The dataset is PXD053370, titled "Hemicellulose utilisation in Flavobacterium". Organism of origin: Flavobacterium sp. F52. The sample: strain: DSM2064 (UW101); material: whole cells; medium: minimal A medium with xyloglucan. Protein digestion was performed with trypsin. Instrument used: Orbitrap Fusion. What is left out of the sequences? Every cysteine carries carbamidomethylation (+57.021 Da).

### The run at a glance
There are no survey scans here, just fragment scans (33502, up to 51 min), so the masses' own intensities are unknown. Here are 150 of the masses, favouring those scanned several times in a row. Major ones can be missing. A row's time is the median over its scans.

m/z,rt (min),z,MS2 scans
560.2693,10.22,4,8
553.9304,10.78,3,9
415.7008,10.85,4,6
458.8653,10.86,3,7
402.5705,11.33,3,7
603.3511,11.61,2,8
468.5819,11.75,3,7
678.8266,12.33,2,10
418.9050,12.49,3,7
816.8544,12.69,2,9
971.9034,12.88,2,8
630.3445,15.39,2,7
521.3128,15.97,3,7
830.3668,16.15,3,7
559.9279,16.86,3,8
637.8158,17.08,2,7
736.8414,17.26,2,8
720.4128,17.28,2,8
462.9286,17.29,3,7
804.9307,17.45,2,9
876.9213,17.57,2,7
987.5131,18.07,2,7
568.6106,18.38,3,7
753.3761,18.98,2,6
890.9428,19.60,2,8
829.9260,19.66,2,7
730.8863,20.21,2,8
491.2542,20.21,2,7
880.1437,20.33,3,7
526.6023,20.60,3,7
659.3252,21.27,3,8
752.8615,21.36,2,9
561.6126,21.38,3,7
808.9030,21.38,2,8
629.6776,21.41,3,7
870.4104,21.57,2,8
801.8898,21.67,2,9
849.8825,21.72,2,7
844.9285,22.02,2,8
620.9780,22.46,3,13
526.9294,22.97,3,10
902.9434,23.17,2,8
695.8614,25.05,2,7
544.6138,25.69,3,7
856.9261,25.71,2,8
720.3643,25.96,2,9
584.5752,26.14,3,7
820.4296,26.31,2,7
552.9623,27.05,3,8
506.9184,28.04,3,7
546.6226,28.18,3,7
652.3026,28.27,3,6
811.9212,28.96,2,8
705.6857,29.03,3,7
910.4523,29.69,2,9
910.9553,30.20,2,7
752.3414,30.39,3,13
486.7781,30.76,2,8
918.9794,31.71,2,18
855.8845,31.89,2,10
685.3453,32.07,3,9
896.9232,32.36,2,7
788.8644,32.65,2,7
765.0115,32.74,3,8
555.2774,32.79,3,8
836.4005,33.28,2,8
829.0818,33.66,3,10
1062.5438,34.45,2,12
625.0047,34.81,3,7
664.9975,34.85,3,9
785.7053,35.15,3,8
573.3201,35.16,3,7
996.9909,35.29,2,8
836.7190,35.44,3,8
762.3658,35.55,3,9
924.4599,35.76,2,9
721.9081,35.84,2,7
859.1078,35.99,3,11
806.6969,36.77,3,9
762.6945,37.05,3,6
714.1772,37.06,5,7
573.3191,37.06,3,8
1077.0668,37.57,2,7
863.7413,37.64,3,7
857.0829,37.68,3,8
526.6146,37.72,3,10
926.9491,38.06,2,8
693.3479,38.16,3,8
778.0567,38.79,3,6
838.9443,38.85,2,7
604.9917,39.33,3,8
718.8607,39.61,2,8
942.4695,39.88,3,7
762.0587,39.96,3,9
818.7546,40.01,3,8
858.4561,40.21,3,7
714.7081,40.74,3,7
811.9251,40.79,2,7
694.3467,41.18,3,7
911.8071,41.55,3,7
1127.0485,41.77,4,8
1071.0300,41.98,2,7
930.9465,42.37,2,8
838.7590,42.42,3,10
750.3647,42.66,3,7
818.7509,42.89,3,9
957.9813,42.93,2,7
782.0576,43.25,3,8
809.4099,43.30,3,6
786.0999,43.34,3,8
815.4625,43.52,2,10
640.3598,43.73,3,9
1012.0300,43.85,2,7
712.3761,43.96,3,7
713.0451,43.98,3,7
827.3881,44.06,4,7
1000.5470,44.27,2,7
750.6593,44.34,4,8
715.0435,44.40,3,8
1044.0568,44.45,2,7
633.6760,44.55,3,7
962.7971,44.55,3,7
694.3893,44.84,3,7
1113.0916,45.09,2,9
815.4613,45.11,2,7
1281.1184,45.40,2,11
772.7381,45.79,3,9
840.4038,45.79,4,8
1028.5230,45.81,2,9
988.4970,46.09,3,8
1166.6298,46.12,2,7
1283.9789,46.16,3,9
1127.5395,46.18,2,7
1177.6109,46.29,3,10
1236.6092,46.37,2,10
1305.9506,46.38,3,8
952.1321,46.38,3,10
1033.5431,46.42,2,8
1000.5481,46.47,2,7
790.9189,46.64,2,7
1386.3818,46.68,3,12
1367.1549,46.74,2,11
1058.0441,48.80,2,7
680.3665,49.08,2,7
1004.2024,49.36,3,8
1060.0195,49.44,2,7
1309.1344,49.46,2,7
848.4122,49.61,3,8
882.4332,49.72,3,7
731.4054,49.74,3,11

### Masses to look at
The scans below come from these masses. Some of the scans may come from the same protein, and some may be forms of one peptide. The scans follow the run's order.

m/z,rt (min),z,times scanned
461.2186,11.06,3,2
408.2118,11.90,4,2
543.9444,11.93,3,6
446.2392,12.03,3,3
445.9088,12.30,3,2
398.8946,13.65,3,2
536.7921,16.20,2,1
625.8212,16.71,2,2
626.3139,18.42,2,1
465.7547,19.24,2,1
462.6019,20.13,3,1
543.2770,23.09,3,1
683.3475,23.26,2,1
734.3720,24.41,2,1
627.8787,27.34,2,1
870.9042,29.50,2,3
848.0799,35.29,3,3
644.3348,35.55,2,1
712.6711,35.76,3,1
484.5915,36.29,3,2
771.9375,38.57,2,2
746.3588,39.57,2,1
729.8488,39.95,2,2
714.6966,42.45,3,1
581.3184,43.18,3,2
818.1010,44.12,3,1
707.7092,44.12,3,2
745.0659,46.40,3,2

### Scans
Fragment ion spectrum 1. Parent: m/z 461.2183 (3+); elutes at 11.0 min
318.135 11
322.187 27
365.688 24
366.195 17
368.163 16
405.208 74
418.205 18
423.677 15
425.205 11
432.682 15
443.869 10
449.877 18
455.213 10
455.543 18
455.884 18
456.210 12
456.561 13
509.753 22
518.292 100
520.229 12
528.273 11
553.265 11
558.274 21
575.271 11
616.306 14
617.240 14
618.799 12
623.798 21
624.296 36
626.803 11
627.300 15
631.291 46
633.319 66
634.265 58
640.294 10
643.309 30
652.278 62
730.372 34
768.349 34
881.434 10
Peaks accounted for: 365.688 [y(6)^2], 405.208 [y(3)], 418.205 [y(10)^3], 423.677 [b(7)-18^2], 432.682 [b(7)^2], 455.213 [precursor-18^3], 455.543 [precursor-17^3], 518.292 [y(4)], 520.229 [b(4)-18], 558.274 [y(9)^2], 626.803 [y(10)^2], 627.300 [y(10)^2+i], 633.319 [y(5)], 634.265 [b(5)-18], 652.278 [b(5)], 730.372 [y(6)]
Peptide: EHRDNPDLTER
Reliability: 0.99
Runners-up: none
Protein: Lysine--tRNA ligase (lysS, A0A444W0X9, Flavobacterium anhuiense)

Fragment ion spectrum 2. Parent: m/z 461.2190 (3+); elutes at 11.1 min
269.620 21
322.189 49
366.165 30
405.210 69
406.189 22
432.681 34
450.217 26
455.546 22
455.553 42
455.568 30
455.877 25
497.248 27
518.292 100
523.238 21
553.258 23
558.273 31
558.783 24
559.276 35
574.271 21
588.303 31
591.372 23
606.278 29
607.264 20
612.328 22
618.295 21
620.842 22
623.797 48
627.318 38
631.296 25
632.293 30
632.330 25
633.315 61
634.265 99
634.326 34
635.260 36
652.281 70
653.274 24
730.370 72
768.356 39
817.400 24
Same precursor as scan 1 and at about the same time. Recurring here: scan 1's b(5), b(7)^2, y(3), y(4), y(5), y(6) and y(9)^2.
Peaks accounted for: 269.620 [b(4)^2], 366.165 [b(6)-18^2], 405.210 [y(3)], 406.189 [b(3)-17], 432.681 [b(7)^2], 455.546 [precursor-17^3], 455.877 [precursor-17^3+i], 518.292 [y(4)], 523.238 [internal-HRDN], 558.273 [y(9)^2], 618.295 [y(10)-17^2], 633.315 [y(5)], 634.265 [b(5)-18], 635.260 [b(5)-17], 652.281 [b(5)], 730.370 [y(6)]
Peptide: EHRDNPDLTER
Reliability: 0.99
Runners-up: none
Protein: Lysine--tRNA ligase (lysS, A0A444W0X9, Flavobacterium anhuiense)

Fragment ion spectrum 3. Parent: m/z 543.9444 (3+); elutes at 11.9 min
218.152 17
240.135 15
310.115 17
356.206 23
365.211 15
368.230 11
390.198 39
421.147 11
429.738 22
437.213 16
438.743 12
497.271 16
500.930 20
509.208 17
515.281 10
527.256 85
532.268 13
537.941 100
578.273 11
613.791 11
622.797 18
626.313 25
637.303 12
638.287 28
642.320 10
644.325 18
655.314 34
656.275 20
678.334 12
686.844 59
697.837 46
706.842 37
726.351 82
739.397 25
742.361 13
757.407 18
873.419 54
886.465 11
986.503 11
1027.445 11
Peaks accounted for: 218.152 [y(2)], 240.135 [b(2)-18], 310.115 [internal-HGD], 368.230 [b(3)-18], 390.198 [y(4)], 437.213 [y(8)^2], 497.271 [b(4)-18], 500.930 [y(13)^3], 515.281 [b(4)], 527.256 [y(5)], 537.941 [precursor-18^3], 613.791 [y(11)-18^2], 622.797 [y(11)^2], 626.313 [b(5)-18], 637.303 [y(6)-18], 638.287 [y(6)-17], 644.325 [b(5)], 655.314 [y(6)], 678.334 [y(12)-17^2], 686.844 [y(12)^2], 697.837 [b(12)-18^2], 706.842 [b(12)^2], 726.351 [y(7)], 739.397 [b(6)-18], 742.361 [b(13)^2], 757.407 [b(6)], 873.419 [y(8)], 886.465 [b(7)-18], 986.503 [y(9)]
Peptide: EKKEEIFAQHGDAK
Reliability: 0.99
Runners-up: none

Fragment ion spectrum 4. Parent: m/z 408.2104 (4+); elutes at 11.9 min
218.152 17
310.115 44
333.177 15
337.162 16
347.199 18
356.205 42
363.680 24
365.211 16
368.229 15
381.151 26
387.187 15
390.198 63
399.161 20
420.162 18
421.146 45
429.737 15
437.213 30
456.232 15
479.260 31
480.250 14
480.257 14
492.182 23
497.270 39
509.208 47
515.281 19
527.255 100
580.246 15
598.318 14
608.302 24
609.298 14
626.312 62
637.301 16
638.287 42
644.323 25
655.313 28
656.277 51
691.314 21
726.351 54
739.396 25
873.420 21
The same neutral mass as scan 3, in a different charge state and at about the same time. Recurring here: that scan's b(5), y(2), y(4), y(5), y(6), y(7), y(8) and y(8)^2.
Peaks accounted for: 218.152 [y(2)], 310.115 [internal-HGD], 333.177 [y(3)], 337.162 [internal-AQH], 363.680 [y(7)^2], 368.229 [b(3)-18], 381.151 [internal-HGDA], 387.187 [internal-KEE], 390.198 [y(4)], 437.213 [y(8)^2], 479.260 [b(8)-18^2], 497.270 [b(4)-18], 515.281 [b(4)], 527.255 [y(5)], 626.312 [b(5)-18], 637.301 [y(6)-18], 638.287 [y(6)-17], 644.323 [b(5)], 655.313 [y(6)], 726.351 [y(7)], 739.396 [b(6)-18], 873.420 [y(8)]
Peptide: EKKEEIFAQHGDAK
Reliability: 0.99
Runners-up: none

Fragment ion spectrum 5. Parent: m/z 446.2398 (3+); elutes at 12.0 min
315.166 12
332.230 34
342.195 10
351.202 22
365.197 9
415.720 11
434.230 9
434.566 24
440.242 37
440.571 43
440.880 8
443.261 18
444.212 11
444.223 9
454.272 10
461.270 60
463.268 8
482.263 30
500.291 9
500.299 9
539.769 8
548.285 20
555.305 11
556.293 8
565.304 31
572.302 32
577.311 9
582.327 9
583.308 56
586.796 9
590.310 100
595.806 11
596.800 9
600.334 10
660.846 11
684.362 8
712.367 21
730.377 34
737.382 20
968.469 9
Peaks accounted for: 315.166 [internal-EGK], 332.230 [y(3)], 365.197 [b(6)-18^2], 440.242 [precursor-18^3], 440.571 [precursor-17^3], 443.261 [y(4)-18], 461.270 [y(4)], 482.263 [b(4)-17], 539.769 [y(9)-17^2], 548.285 [y(9)^2], 572.302 [y(5)-18], 582.327 [b(5)-18], 583.308 [b(5)-17], 586.796 [b(10)-18^2], 590.310 [y(5)], 595.806 [b(10)^2], 600.334 [b(5)], 730.377 [b(6)-17], 737.382 [y(6)]
Peptide: QIKETFEEGKK
Reliability: 0.99
Runners-up: none
Protein: Lysine--tRNA ligase (lysS, A0A444W0X9, Flavobacterium anhuiense)

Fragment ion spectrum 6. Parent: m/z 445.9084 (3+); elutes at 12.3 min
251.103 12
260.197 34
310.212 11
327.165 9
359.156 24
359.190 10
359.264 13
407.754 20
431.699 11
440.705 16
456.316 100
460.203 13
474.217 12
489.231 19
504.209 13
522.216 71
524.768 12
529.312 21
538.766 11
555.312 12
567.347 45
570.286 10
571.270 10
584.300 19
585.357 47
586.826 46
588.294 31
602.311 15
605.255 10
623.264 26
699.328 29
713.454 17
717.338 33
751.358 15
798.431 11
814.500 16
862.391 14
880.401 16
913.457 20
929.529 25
Peaks accounted for: 251.103 [a(2)], 260.197 [y(2)], 310.212 [internal-PVI], 359.156 [internal-DKD], 359.190 [internal-TKE], 359.264 [y(3)], 407.754 [y(7)^2], 431.699 [b(7)-18^2], 440.705 [b(7)^2], 456.316 [y(4)], 460.203 [internal-DKDT], 474.217 [internal-DTKE], 489.231 [b(8)^2], 504.209 [b(4)-18], 522.216 [b(4)], 529.312 [y(9)^2], 538.766 [b(9)^2], 567.347 [y(5)-18], 585.357 [y(5)], 586.826 [y(10)^2], 605.255 [b(5)-18], 623.264 [b(5)], 713.454 [y(6)], 751.358 [b(6)], 814.500 [y(7)], 862.391 [b(7)-18], 880.401 [b(7)], 929.529 [y(8)]
Peptide: YDKDTKEPVIK
Reliability: 0.99
Runners-up: none
Protein: Small ribosomal subunit protein uS8 (rpsH, A0A1G5J7I5, Flavobacterium anhuiense)

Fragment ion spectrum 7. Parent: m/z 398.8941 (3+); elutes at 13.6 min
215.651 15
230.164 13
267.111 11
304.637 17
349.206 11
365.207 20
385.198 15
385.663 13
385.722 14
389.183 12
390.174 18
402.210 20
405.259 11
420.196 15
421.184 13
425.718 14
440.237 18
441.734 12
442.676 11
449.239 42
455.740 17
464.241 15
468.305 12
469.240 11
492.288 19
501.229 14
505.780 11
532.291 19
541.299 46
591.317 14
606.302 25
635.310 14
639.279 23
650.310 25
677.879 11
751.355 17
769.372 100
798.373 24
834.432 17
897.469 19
Peaks accounted for: 440.237 [y(7)-18^2], 449.239 [y(7)^2], 505.780 [y(8)^2], 532.291 [y(9)-18^2], 541.299 [y(9)^2], 769.372 [y(6)], 897.469 [y(7)]
Peptide: IALKYDKDTK
Reliability: 0.99
Runners-up: none
Protein: Small ribosomal subunit protein uS8 (rpsH, A0A1G5J7I5, Flavobacterium anhuiense)

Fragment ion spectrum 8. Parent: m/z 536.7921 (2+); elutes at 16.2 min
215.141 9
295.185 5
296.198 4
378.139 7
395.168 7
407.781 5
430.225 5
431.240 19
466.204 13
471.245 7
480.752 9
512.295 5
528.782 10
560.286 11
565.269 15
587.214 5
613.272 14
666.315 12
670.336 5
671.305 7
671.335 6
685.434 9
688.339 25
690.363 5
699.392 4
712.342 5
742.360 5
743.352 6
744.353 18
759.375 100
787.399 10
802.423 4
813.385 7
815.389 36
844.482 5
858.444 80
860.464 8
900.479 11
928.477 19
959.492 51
Peaks accounted for: 215.141 [b(2)], 296.198 [b(3)-18], 395.168 [internal-QEH], 431.240 [y(3)], 466.204 [internal-AQEH], 471.245 [y(8)-18^2], 560.286 [y(4)], 670.336 [y(5)-18], 688.339 [y(5)], 759.375 [y(6)], 858.444 [y(7)], 959.492 [y(8)]
Peptide: ITVAQEHFK
Reliability: 0.99
Runners-up: none

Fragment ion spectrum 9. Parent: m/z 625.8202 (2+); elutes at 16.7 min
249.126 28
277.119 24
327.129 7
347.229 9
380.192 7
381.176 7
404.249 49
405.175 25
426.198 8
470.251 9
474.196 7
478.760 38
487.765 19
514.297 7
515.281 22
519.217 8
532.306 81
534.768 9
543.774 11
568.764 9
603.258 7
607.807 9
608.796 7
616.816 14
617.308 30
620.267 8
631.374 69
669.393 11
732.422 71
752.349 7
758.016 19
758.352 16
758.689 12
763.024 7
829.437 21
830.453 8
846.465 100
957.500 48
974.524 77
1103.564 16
Peaks accounted for: 249.126 [a(2)], 277.119 [b(2)], 347.229 [y(3)], 404.249 [y(4)], 405.175 [b(3)], 478.760 [y(9)-18^2], 487.765 [y(9)^2], 514.297 [y(5)-18], 515.281 [y(5)-17], 519.217 [b(4)], 532.306 [y(5)], 543.774 [y(10)-17^2], 616.816 [precursor-18^2], 617.308 [precursor-17^2], 620.267 [b(5)], 631.374 [y(6)], 732.422 [y(7)], 829.437 [y(8)-17], 846.465 [y(8)], 957.500 [y(9)-17], 974.524 [y(9)], 1103.564 [y(10)]
Peptide: FEQNTVQGSIK
Reliability: 0.99
Runners-up: none
Protein: Small ribosomal subunit protein uS8 (rpsH, A0A1G5J7I5, Flavobacterium anhuiense)

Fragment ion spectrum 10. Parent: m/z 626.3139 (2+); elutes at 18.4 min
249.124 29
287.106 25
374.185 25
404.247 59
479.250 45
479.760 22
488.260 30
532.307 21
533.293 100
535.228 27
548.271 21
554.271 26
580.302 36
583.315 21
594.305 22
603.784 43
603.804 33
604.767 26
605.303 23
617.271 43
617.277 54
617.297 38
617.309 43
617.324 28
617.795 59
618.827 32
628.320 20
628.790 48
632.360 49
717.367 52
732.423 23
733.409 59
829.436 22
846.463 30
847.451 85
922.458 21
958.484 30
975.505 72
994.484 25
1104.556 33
Against scan 9, the neutral mass is about 0.99 Da heavier. The peaks in common include that scan's y(4). Moved by the same mass: scan 9's y(5) to 533.293, y(6) to 632.360, y(7) to 733.409, y(8) to 847.451, y(9) to 975.505.
Peaks accounted for: 249.124 [a(2)], 404.247 [y(4)], 479.250 [y(9)-18^2], 488.260 [y(9)^2], 533.293 [y(5)], 617.309 [precursor-18^2], 617.795 [precursor-17^2], 632.360 [y(6)], 733.409 [y(7)], 829.436 [y(8)-18], 847.451 [y(8)], 958.484 [y(9)-17], 975.505 [y(9)], 1104.556 [y(10)]
Peptide: FEQNTVQ[Deamidated]GSIK
Reliability: 0.95
Runners-up: none
Protein: Small ribosomal subunit protein uS8 (rpsH, A0A1G5J7I5, Flavobacterium anhuiense)

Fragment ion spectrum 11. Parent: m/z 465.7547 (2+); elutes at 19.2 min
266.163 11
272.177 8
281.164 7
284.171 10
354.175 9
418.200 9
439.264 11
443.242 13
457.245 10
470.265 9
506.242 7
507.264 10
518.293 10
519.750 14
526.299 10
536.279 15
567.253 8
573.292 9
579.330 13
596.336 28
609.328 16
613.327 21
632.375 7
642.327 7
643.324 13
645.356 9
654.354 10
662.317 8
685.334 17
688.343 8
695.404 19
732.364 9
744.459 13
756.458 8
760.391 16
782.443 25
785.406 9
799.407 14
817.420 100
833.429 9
Peaks accounted for: 284.171 [y(2)], 457.245 [precursor-17^2], 526.299 [y(4)], 613.327 [y(5)], 760.391 [y(6)], 799.407 [y(7)-18], 817.420 [y(7)]
Peptide: IGFSEIHK
Reliability: 0.99
Runners-up: none

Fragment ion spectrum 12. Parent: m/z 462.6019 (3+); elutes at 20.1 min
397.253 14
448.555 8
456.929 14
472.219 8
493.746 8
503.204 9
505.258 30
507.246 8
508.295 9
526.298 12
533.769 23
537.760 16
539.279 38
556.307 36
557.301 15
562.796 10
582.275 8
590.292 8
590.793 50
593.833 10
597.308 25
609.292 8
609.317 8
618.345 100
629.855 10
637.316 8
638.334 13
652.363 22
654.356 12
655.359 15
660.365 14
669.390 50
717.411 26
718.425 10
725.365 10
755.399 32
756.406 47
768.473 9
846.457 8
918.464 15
Peaks accounted for: 456.929 [precursor-17^3], 505.258 [y(4)], 539.279 [b(5)-17], 556.307 [b(5)], 593.833 [y(10)^2], 618.345 [y(5)], 652.363 [b(6)-17], 669.390 [b(6)], 717.411 [y(6)]
Peptide: KALENLVLDKDK
Reliability: 0.90
Runners-up: none

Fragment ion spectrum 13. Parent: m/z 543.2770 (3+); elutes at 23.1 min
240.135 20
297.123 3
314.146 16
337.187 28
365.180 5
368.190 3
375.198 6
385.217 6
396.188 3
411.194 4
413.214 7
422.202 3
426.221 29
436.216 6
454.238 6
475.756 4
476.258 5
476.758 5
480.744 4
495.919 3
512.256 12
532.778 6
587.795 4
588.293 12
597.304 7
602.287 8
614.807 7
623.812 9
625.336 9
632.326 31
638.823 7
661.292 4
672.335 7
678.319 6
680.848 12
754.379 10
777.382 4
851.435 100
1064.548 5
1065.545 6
Peaks accounted for: 426.221 [y(8)^2], 475.756 [y(9)^2], 476.258 [y(9)^2+i], 476.758 [y(9)^2+2i], 614.807 [y(11)^2], 661.292 [b(6)-17], 678.319 [b(6)], 777.382 [b(7)], 851.435 [y(8)]
Peptide: ALSQFMVMVVSSNSK
Reliability: 0.60
Runners-up: none

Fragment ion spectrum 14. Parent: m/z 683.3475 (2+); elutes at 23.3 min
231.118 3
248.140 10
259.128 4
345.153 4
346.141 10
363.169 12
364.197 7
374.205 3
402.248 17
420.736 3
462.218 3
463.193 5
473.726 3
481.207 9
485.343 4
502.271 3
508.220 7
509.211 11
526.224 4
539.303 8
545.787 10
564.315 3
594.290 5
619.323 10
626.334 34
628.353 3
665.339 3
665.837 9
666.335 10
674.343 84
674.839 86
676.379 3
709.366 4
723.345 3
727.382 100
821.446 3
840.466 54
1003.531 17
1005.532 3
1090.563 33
Peaks accounted for: 248.140 [a(2)], 345.153 [b(3)-18], 346.141 [b(3)-17], 363.169 [b(3)], 364.197 [y(6)^2], 402.248 [y(3)], 420.736 [y(7)^2], 473.726 [b(8)-18^2], 502.271 [y(8)^2], 508.220 [b(4)-18], 509.211 [b(4)-17], 526.224 [b(4)], 539.303 [y(4)], 545.787 [y(9)^2], 619.323 [y(10)^2], 626.334 [y(5)], 674.343 [precursor-18^2], 674.839 [precursor-17^2], 709.366 [y(6)-18], 723.345 [b(6)-17], 727.382 [y(6)], 840.466 [y(7)], 1003.531 [y(8)], 1090.563 [y(9)]
Peptide: QFSYITSHNLR
Reliability: 0.99
Runners-up: none
Protein: histidine kinase (SAMN02927916_2961, A0ABY0LV42, Flavobacterium anhuiense)

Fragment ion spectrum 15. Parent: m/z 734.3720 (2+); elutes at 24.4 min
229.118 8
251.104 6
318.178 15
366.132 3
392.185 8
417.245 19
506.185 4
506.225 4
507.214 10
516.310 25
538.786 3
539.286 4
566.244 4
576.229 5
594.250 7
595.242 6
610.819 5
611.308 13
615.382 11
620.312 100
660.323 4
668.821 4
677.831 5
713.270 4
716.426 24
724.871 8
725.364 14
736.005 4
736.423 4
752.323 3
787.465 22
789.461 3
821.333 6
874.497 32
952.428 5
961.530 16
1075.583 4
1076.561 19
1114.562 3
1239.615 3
Peaks accounted for: 229.118 [b(2)], 318.178 [y(3)], 366.132 [internal-YN[Deamidated]S], 392.185 [b(3)], 417.245 [y(4)], 507.214 [b(4)], 516.310 [y(5)], 538.786 [y(11)^2], 539.286 [y(11)^2+i], 566.244 [a(5)], 576.229 [b(5)-18], 594.250 [b(5)], 611.308 [y(12)-18^2], 615.382 [y(6)], 620.312 [y(12)^2], 668.821 [y(13)-18^2], 677.831 [y(13)^2], 716.426 [y(7)], 725.364 [precursor-18^2], 752.323 [b(7)], 787.465 [y(8)], 874.497 [y(9)], 952.428 [b(9)], 961.530 [y(10)], 1076.561 [y(11)], 1239.615 [y(12)]
Peptide: LDYN[Deamidated]SSATVVVGNK
Reliability: 0.99
Runners-up: none

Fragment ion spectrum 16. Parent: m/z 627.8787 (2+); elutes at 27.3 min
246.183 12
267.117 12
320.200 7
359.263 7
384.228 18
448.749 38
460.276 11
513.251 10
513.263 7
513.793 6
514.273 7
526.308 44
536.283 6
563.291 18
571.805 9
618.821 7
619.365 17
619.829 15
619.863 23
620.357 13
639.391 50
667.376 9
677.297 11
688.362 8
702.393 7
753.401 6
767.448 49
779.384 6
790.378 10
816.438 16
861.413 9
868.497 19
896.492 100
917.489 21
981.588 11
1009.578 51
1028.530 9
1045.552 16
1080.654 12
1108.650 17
Peaks accounted for: 246.183 [y(2)], 320.200 [b(6)^2], 359.263 [y(3)], 448.749 [b(8)^2], 526.308 [b(5)], 619.365 [precursor-17^2], 619.863 [precursor-17^2+i], 639.391 [b(6)], 767.448 [b(7)], 868.497 [a(8)], 896.492 [b(8)], 1009.578 [b(9)], 1080.654 [a(10)], 1108.650 [b(10)]
Peptide: RINAALQELVK
Reliability: 0.99
Runners-up: none

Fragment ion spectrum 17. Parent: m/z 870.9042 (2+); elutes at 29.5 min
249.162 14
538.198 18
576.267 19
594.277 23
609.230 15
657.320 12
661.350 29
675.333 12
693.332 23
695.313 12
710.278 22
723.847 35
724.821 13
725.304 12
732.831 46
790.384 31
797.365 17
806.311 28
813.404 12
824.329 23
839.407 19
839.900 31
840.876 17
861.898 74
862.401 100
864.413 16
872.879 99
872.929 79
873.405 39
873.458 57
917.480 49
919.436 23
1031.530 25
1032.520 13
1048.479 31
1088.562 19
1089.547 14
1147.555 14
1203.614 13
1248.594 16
Peaks accounted for: 249.162 [a(2)], 576.267 [b(5)-18], 594.277 [b(5)], 661.350 [y(6)], 675.333 [b(6)-18], 732.831 [y(13)^2], 862.401 [precursor-17^2], 919.436 [y(8)], 1048.479 [y(9)], 1147.555 [y(10)], 1248.594 [y(11)]
Peptide: YLTDTVEEETANDIK
Reliability: 0.90
Runners-up: none

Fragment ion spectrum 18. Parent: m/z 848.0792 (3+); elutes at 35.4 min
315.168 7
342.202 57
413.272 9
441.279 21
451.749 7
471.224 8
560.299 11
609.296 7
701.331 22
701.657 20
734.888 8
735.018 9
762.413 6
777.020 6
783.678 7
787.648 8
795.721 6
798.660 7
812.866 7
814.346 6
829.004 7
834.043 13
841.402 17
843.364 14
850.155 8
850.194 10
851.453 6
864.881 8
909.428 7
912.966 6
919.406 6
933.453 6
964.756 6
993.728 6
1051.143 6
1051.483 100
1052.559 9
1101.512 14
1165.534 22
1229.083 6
Peaks accounted for: 342.202 [b(3)], 609.296 [y(5)], 864.881 [y(15)^2], 1051.483 [y(18)^2], 1165.534 [y(20)^2]
Peptide: LVEVPYLGMEHQSSVTYGNQYK
Reliability: 0.60
Runners-up: none
Protein: Peptidase family M1 (SAMN02927916_2039, A0ABY0LNG8, Flavobacterium anhuiense), if the peptide is right

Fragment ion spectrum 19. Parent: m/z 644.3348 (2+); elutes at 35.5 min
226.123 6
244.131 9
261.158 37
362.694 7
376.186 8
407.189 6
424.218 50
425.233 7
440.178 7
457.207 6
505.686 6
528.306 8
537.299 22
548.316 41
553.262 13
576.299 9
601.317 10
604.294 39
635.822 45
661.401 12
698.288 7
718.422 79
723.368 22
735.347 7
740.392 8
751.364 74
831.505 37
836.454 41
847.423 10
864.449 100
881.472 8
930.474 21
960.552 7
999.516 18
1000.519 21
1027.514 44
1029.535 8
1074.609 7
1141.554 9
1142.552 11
Peaks accounted for: 244.131 [y(2)-17], 261.158 [y(2)], 376.186 [b(5)^2], 407.189 [y(3)-17], 424.218 [y(3)], 537.299 [y(4)], 576.299 [a(4)], 604.294 [b(4)], 635.822 [precursor-17^2], 723.368 [a(5)], 751.364 [b(5)], 836.454 [a(6)], 847.423 [b(6)-17], 864.449 [b(6)], 999.516 [a(7)], 1000.519 [a(7)+i], 1027.514 [b(7)], 1141.554 [b(8)], 1142.552 [b(8)+i]
Peptide: RFNWFLYNK
Reliability: 0.99
Runners-up: none
Protein: Prokaryotic molybdopterin-containing oxidoreductase family, iron-sulfur binding subunit (SAMN02927916_0284, A0ABY0L546, Flavobacterium anhuiense)
Likely interfering peptide: AAANELGLPLYR [z=2] - 548.316 [y(4)], 661.401 [y(5)], 718.422 [y(6)], 740.392 [b(8)], 831.505 [y(7)], 960.552 [y(8)]

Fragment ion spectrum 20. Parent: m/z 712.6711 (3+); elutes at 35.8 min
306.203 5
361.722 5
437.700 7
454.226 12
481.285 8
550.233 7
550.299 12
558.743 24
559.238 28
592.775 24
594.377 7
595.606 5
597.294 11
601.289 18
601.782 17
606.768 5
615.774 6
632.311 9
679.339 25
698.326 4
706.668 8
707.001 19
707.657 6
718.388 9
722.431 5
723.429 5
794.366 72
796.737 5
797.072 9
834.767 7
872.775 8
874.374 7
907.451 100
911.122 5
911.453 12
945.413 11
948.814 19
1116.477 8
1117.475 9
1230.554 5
Peaks accounted for: 454.226 [y(7)^2], 550.233 [b(11)-17^2], 550.299 [y(4)], 558.743 [b(11)^2], 606.768 [b(12)-17^2], 679.339 [y(5)], 706.668 [precursor-18^3], 707.001 [precursor-17^3], 794.366 [y(6)], 874.374 [b(8)], 907.451 [y(7)], 945.413 [b(9)], 1116.477 [b(11)], 1117.475 [b(11)+i]
Peptide: LSEKGDDEANGIIDEDFLR
Reliability: 0.90
Runners-up: none
Protein: Lysine--tRNA ligase (lysS, A0A444W0X9, Flavobacterium anhuiense)

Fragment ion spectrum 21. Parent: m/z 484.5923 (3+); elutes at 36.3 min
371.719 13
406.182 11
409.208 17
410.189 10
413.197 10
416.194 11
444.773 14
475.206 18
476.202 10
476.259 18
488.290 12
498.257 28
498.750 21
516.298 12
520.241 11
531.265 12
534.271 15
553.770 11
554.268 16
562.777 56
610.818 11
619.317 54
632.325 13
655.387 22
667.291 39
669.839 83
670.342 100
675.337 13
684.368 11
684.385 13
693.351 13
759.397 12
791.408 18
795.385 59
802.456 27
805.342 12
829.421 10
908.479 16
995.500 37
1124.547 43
Peaks accounted for: 409.208 [y(3)], 498.257 [y(8)^2], 520.241 [y(4)-18], 553.770 [y(9)-18^2], 554.268 [y(9)-17^2], 562.777 [y(9)^2], 619.317 [y(10)^2], 667.291 [y(5)], 669.839 [y(11)^2], 670.342 [y(11)^2+i], 795.385 [y(6)], 908.479 [y(7)], 995.500 [y(8)], 1124.547 [y(9)]
Peptide: ITIESLKEEFDK
Reliability: 0.99
Runners-up: none

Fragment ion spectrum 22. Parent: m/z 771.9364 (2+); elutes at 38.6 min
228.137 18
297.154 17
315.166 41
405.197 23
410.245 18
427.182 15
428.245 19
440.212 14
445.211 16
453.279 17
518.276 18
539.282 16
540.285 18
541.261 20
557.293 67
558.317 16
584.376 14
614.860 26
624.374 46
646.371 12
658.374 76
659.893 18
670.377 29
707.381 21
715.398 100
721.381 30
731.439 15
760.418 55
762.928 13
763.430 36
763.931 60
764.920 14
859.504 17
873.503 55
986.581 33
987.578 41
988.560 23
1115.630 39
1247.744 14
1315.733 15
Peaks accounted for: 228.137 [b(2)], 297.154 [b(3)-18], 315.166 [b(3)], 405.197 [y(3)], 428.245 [b(4)], 518.276 [y(4)], 539.282 [b(5)-18], 557.293 [b(5)], 558.317 [y(9)^2], 614.860 [y(10)^2], 646.371 [y(5)], 658.374 [y(11)^2], 670.377 [b(6)], 715.398 [y(12)^2], 760.418 [y(6)], 762.928 [precursor-18^2], 763.430 [precursor-17^2], 763.931 [precursor-17^2+i], 873.503 [y(7)], 986.581 [y(8)], 987.578 [y(8)+i], 1115.630 [y(9)], 1315.733 [y(11)]
Peptide: INSLEILNKLEEK
Reliability: 0.99
Runners-up: none

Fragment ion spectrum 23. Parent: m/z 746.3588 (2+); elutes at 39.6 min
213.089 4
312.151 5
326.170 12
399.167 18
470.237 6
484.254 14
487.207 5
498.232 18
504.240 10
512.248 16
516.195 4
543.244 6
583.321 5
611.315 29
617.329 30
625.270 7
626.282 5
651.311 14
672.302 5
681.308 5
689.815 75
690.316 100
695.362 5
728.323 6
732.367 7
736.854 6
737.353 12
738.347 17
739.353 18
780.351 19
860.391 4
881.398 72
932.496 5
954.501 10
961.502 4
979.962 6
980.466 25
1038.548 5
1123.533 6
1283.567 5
Peaks accounted for: 213.089 [internal-PD], 326.170 [b(3)], 399.167 [internal-PDW], 484.254 [a(4)], 498.232 [internal-PDWV], 504.240 [y(4)], 512.248 [b(4)], 583.321 [a(5)], 611.315 [b(5)], 651.311 [y(5)], 681.308 [y(11)-17^2], 689.815 [y(11)^2], 690.316 [y(11)^2+i], 728.323 [internal-PDWVTE], 737.353 [precursor-18^2], 780.351 [y(6)], 881.398 [y(7)], 980.466 [y(8)]
Peptide: LPDWVTEFNNEK
Reliability: 0.99
Runners-up: none

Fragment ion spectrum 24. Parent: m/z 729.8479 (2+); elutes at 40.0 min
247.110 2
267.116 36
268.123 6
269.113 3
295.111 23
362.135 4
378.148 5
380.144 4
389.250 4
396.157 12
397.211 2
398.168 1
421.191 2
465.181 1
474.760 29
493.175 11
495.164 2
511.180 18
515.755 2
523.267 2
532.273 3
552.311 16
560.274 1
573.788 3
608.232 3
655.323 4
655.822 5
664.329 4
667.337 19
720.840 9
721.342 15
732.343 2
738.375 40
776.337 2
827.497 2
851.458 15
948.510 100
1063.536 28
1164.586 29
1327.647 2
Peaks accounted for: 267.116 [a(2)], 295.111 [b(2)], 362.135 [internal-YTD-18], 378.148 [b(3)-18], 380.144 [internal-YTD], 389.250 [y(3)], 396.157 [b(3)], 474.760 [y(8)^2], 493.175 [b(4)-18], 511.180 [b(4)], 523.267 [y(9)-18^2], 532.273 [y(9)^2], 552.311 [y(4)], 573.788 [y(10)-18^2], 608.232 [b(5)], 655.323 [y(11)-18^2], 655.822 [y(11)-18^2+i], 664.329 [y(11)^2], 667.337 [y(5)], 720.840 [precursor-18^2], 721.342 [precursor-18^2+i], 738.375 [y(6)], 851.458 [y(7)], 948.510 [y(8)], 1063.536 [y(9)], 1164.586 [y(10)], 1327.647 [y(11)]
Peptide: MYTDPIADYLTR
Reliability: 0.99
Runners-up: none
Protein: Small ribosomal subunit protein uS8 (rpsH, A0A1G5J7I5, Flavobacterium anhuiense)

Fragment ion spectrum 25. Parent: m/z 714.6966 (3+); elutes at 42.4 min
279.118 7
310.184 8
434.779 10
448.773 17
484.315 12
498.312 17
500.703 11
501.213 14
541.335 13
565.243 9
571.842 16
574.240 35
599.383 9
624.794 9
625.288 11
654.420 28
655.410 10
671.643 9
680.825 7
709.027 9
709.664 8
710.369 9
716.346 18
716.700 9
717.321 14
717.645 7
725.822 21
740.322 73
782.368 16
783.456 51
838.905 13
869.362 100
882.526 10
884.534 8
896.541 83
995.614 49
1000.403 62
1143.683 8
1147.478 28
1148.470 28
Peaks accounted for: 279.118 [internal-FM], 448.773 [b(8)^2], 498.312 [b(9)^2], 500.703 [y(8)^2], 541.335 [b(5)], 565.243 [y(9)-18^2], 571.842 [b(10)^2], 574.240 [y(9)^2], 625.288 [y(5)], 654.420 [b(6)], 709.027 [precursor-17^3], 740.322 [y(6)], 783.456 [b(7)], 869.362 [y(7)], 896.541 [b(8)], 995.614 [b(9)], 1000.403 [y(8)], 1147.478 [y(9)]
Peptide: IKDAIIELVFMEDSNNYK
Reliability: 0.99
Runners-up: none

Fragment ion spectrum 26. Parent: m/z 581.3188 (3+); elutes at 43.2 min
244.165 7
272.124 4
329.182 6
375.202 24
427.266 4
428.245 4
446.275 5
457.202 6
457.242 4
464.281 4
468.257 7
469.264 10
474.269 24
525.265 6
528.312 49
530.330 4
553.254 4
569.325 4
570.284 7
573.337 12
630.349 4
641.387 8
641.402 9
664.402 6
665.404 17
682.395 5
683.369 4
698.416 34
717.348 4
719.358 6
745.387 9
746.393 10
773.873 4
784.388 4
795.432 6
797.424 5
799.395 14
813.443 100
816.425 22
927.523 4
Peaks accounted for: 244.165 [y(2)], 272.124 [internal-VGD], 375.202 [b(3)], 446.275 [a(4)], 457.242 [b(4)-17], 474.269 [b(4)], 528.312 [y(5)], 573.337 [b(5)], 630.349 [b(6)], 641.402 [y(6)], 698.416 [y(7)], 745.387 [b(7)], 795.432 [y(8)-18], 799.395 [b(8)-17], 813.443 [y(8)], 816.425 [b(8)]
Peptide: LFNVVGDAIDGLGNLPK
Reliability: 0.99
Runners-up: none

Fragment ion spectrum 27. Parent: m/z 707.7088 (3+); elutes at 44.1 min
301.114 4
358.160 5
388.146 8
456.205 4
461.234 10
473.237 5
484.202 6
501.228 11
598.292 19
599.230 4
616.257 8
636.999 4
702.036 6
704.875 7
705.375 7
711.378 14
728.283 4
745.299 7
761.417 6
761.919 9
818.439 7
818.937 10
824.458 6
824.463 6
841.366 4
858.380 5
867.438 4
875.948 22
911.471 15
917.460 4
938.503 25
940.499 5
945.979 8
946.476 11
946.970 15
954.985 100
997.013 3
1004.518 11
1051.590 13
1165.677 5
Peaks accounted for: 301.114 [internal-ADN], 358.160 [internal-LDE], 388.146 [internal-SADN], 461.234 [y(4)], 598.292 [y(5)], 702.036 [precursor-17^3], 704.875 [y(12)^2], 705.375 [y(12)^2+i], 711.378 [y(6)], 761.417 [y(13)^2], 761.919 [y(13)^2+i], 818.439 [y(14)^2], 818.937 [y(14)^2+i], 824.463 [y(7)], 867.438 [y(15)-17^2], 875.948 [y(15)^2], 911.471 [y(16)^2], 938.503 [y(8)], 945.979 [y(17)-18^2], 946.476 [y(17)-17^2], 946.970 [y(17)-17^2+i], 954.985 [y(17)^2], 1004.518 [y(18)^2], 1051.590 [y(9)]
Peptide: LVSADNLDELINLLHNEAK
Reliability: 0.99
Runners-up: none
Protein: Electron transfer flavoprotein subunit beta (NU08_1075, A0A444W318, Flavobacterium anhuiense)

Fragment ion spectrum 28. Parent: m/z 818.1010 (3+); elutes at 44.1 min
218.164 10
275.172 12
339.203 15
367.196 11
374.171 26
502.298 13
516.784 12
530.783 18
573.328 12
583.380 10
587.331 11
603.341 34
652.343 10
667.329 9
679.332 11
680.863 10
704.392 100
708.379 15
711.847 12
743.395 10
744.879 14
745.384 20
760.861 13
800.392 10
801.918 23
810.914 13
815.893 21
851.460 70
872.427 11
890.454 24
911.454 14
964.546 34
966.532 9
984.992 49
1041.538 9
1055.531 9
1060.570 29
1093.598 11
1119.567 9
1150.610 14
Peaks accounted for: 275.172 [y(3)], 502.298 [y(5)], 530.783 [b(10)^2], 587.331 [b(11)^2], 603.341 [y(6)], 704.392 [y(7)], 743.395 [b(7)], 744.879 [b(14)^2], 745.384 [b(14)^2+i], 851.460 [y(8)], 890.454 [b(8)], 964.546 [y(9)], 1055.531 [y(20)^2], 1060.570 [b(10)], 1093.598 [y(10)], 1150.610 [y(11)]
Peptide: KLTDLGDFIGIEGELFTTQVGAK
Reliability: 0.99
Runners-up: none
Protein: Lysine--tRNA ligase (lysS, A0A444W0X9, Flavobacterium anhuiense)

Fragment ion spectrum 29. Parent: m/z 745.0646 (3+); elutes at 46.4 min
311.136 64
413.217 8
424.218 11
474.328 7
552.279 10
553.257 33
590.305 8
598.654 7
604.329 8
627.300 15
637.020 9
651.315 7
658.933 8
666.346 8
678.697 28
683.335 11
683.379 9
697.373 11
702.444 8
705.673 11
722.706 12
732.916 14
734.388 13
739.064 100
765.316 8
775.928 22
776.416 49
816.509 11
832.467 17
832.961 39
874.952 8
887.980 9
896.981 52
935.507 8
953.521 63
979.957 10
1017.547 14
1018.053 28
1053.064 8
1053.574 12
Peaks accounted for: 311.136 [b(3)-17], 424.218 [b(4)-17], 474.328 [y(4)], 552.279 [b(5)-18], 553.257 [b(5)-17], 627.300 [b(11)-18^2], 666.346 [b(6)-17], 683.379 [b(6)], 702.444 [y(6)], 739.064 [precursor-18^3], 775.928 [y(13)^2], 832.467 [y(14)^2], 887.980 [y(15)-18^2], 896.981 [y(15)^2], 953.521 [y(16)^2], 1017.547 [y(17)^2], 1018.053 [y(17)^2+i], 1053.064 [y(18)^2], 1053.574 [y(18)^2+i]
Peptide: QAQIELSDEEKFIIDLLTK
Reliability: 0.90
Runners-up: none
Protein: Lysine--tRNA ligase (lysS, A0A444W0X9, Flavobacterium anhuiense)

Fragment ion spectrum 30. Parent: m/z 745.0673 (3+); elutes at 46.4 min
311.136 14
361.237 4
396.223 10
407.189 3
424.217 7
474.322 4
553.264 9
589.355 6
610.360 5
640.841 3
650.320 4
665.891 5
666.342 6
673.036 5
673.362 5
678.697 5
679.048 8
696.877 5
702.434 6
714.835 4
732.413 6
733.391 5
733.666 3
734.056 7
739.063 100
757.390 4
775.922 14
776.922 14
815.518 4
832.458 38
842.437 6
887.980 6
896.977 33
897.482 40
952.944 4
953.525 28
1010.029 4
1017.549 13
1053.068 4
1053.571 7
Same precursor as scan 29 and at about the same time. Recurring here: scan 29's y(4), y(6), y(13)^2, y(14)^2, y(15)^2, y(16)^2, y(17)^2 and y(18)^2.
Peaks accounted for: 311.136 [b(3)-17], 424.217 [b(4)-17], 474.322 [y(4)], 553.264 [b(5)-17], 589.355 [y(5)], 610.360 [y(10)^2], 665.891 [y(11)-18^2], 666.342 [b(6)-17], 678.697 [y(17)^3], 702.434 [y(6)], 732.413 [y(12)^2], 739.063 [precursor-18^3], 757.390 [b(13)-18^2], 775.922 [y(13)^2], 815.518 [y(7)], 832.458 [y(14)^2], 887.980 [y(15)-18^2], 896.977 [y(15)^2], 897.482 [y(15)^2+i], 953.525 [y(16)^2], 1017.549 [y(17)^2], 1053.068 [y(18)^2], 1053.571 [y(18)^2+i]
Peptide: QAQIELSDEEKFIIDLLTK
Reliability: 0.99
Runners-up: none
Protein: Lysine--tRNA ligase (lysS, A0A444W0X9, Flavobacterium anhuiense)

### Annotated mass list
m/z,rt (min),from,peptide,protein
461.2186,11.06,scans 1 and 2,EHRDNPDLTER,lysS
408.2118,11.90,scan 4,EKKEEIFAQHGDAK,-
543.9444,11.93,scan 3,EKKEEIFAQHGDAK,-
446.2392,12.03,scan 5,QIKETFEEGKK,lysS
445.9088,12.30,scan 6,YDKDTKEPVIK,rpsH
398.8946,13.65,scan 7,IALKYDKDTK,rpsH
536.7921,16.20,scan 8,ITVAQEHFK,-
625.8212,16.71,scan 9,FEQNTVQGSIK,rpsH
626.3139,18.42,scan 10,FEQNTVQ[Deamidated]GSIK,rpsH
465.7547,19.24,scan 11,IGFSEIHK,-
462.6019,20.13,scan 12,KALENLVLDKDK,-
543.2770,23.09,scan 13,ALSQFMVMVVSSNSK (uncertain),-
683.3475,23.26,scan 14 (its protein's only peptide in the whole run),QFSYITSHNLR,histidine kinase (A0ABY0LV42) (rests on one peptide)
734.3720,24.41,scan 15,LDYN[Deamidated]SSATVVVGNK,-
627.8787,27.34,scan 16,RINAALQELVK,-
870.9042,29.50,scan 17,YLTDTVEEETANDIK,-
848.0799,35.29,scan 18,LVEVPYLGMEHQSSVTYGNQYK (uncertain),"Peptidase family M1 (A0ABY0LNG8), if the peptide is right"
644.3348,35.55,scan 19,RFNWFLYNK,"Prokaryotic molybdopterin-containing oxidoreductase family, iron-sulfur binding subunit (A0ABY0L546)"
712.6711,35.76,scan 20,LSEKGDDEANGIIDEDFLR,lysS
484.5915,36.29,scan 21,ITIESLKEEFDK,-
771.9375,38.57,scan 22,INSLEILNKLEEK,-
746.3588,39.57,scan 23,LPDWVTEFNNEK,-
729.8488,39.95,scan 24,MYTDPIADYLTR,rpsH
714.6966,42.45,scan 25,IKDAIIELVFMEDSNNYK,-
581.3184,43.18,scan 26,LFNVVGDAIDGLGNLPK,-
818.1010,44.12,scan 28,KLTDLGDFIGIEGELFTTQVGAK,lysS
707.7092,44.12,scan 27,LVSADNLDELINLLHNEAK,Electron transfer flavoprotein subunit beta (A0A444W318)
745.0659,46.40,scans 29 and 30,QAQIELSDEEKFIIDLLTK,lysS

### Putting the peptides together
- Scans 1, 2, 5, 20, 28, 29 and 30: 5 peptides of Lysine--tRNA ligase (lysS, A0A444W0X9, Flavobacterium anhuiense). These scans cover residues 38-48, 100-122, 395-405, 438-456 and 500-518 of its 567 residues.
- Scans 6, 7, 9, 10 and 24: 4 peptides of Small ribosomal subunit protein uS8 (rpsH, A0A1G5J7I5, Flavobacterium anhuiense). These scans cover residues 21-32 and 70-95 of its 152 residues.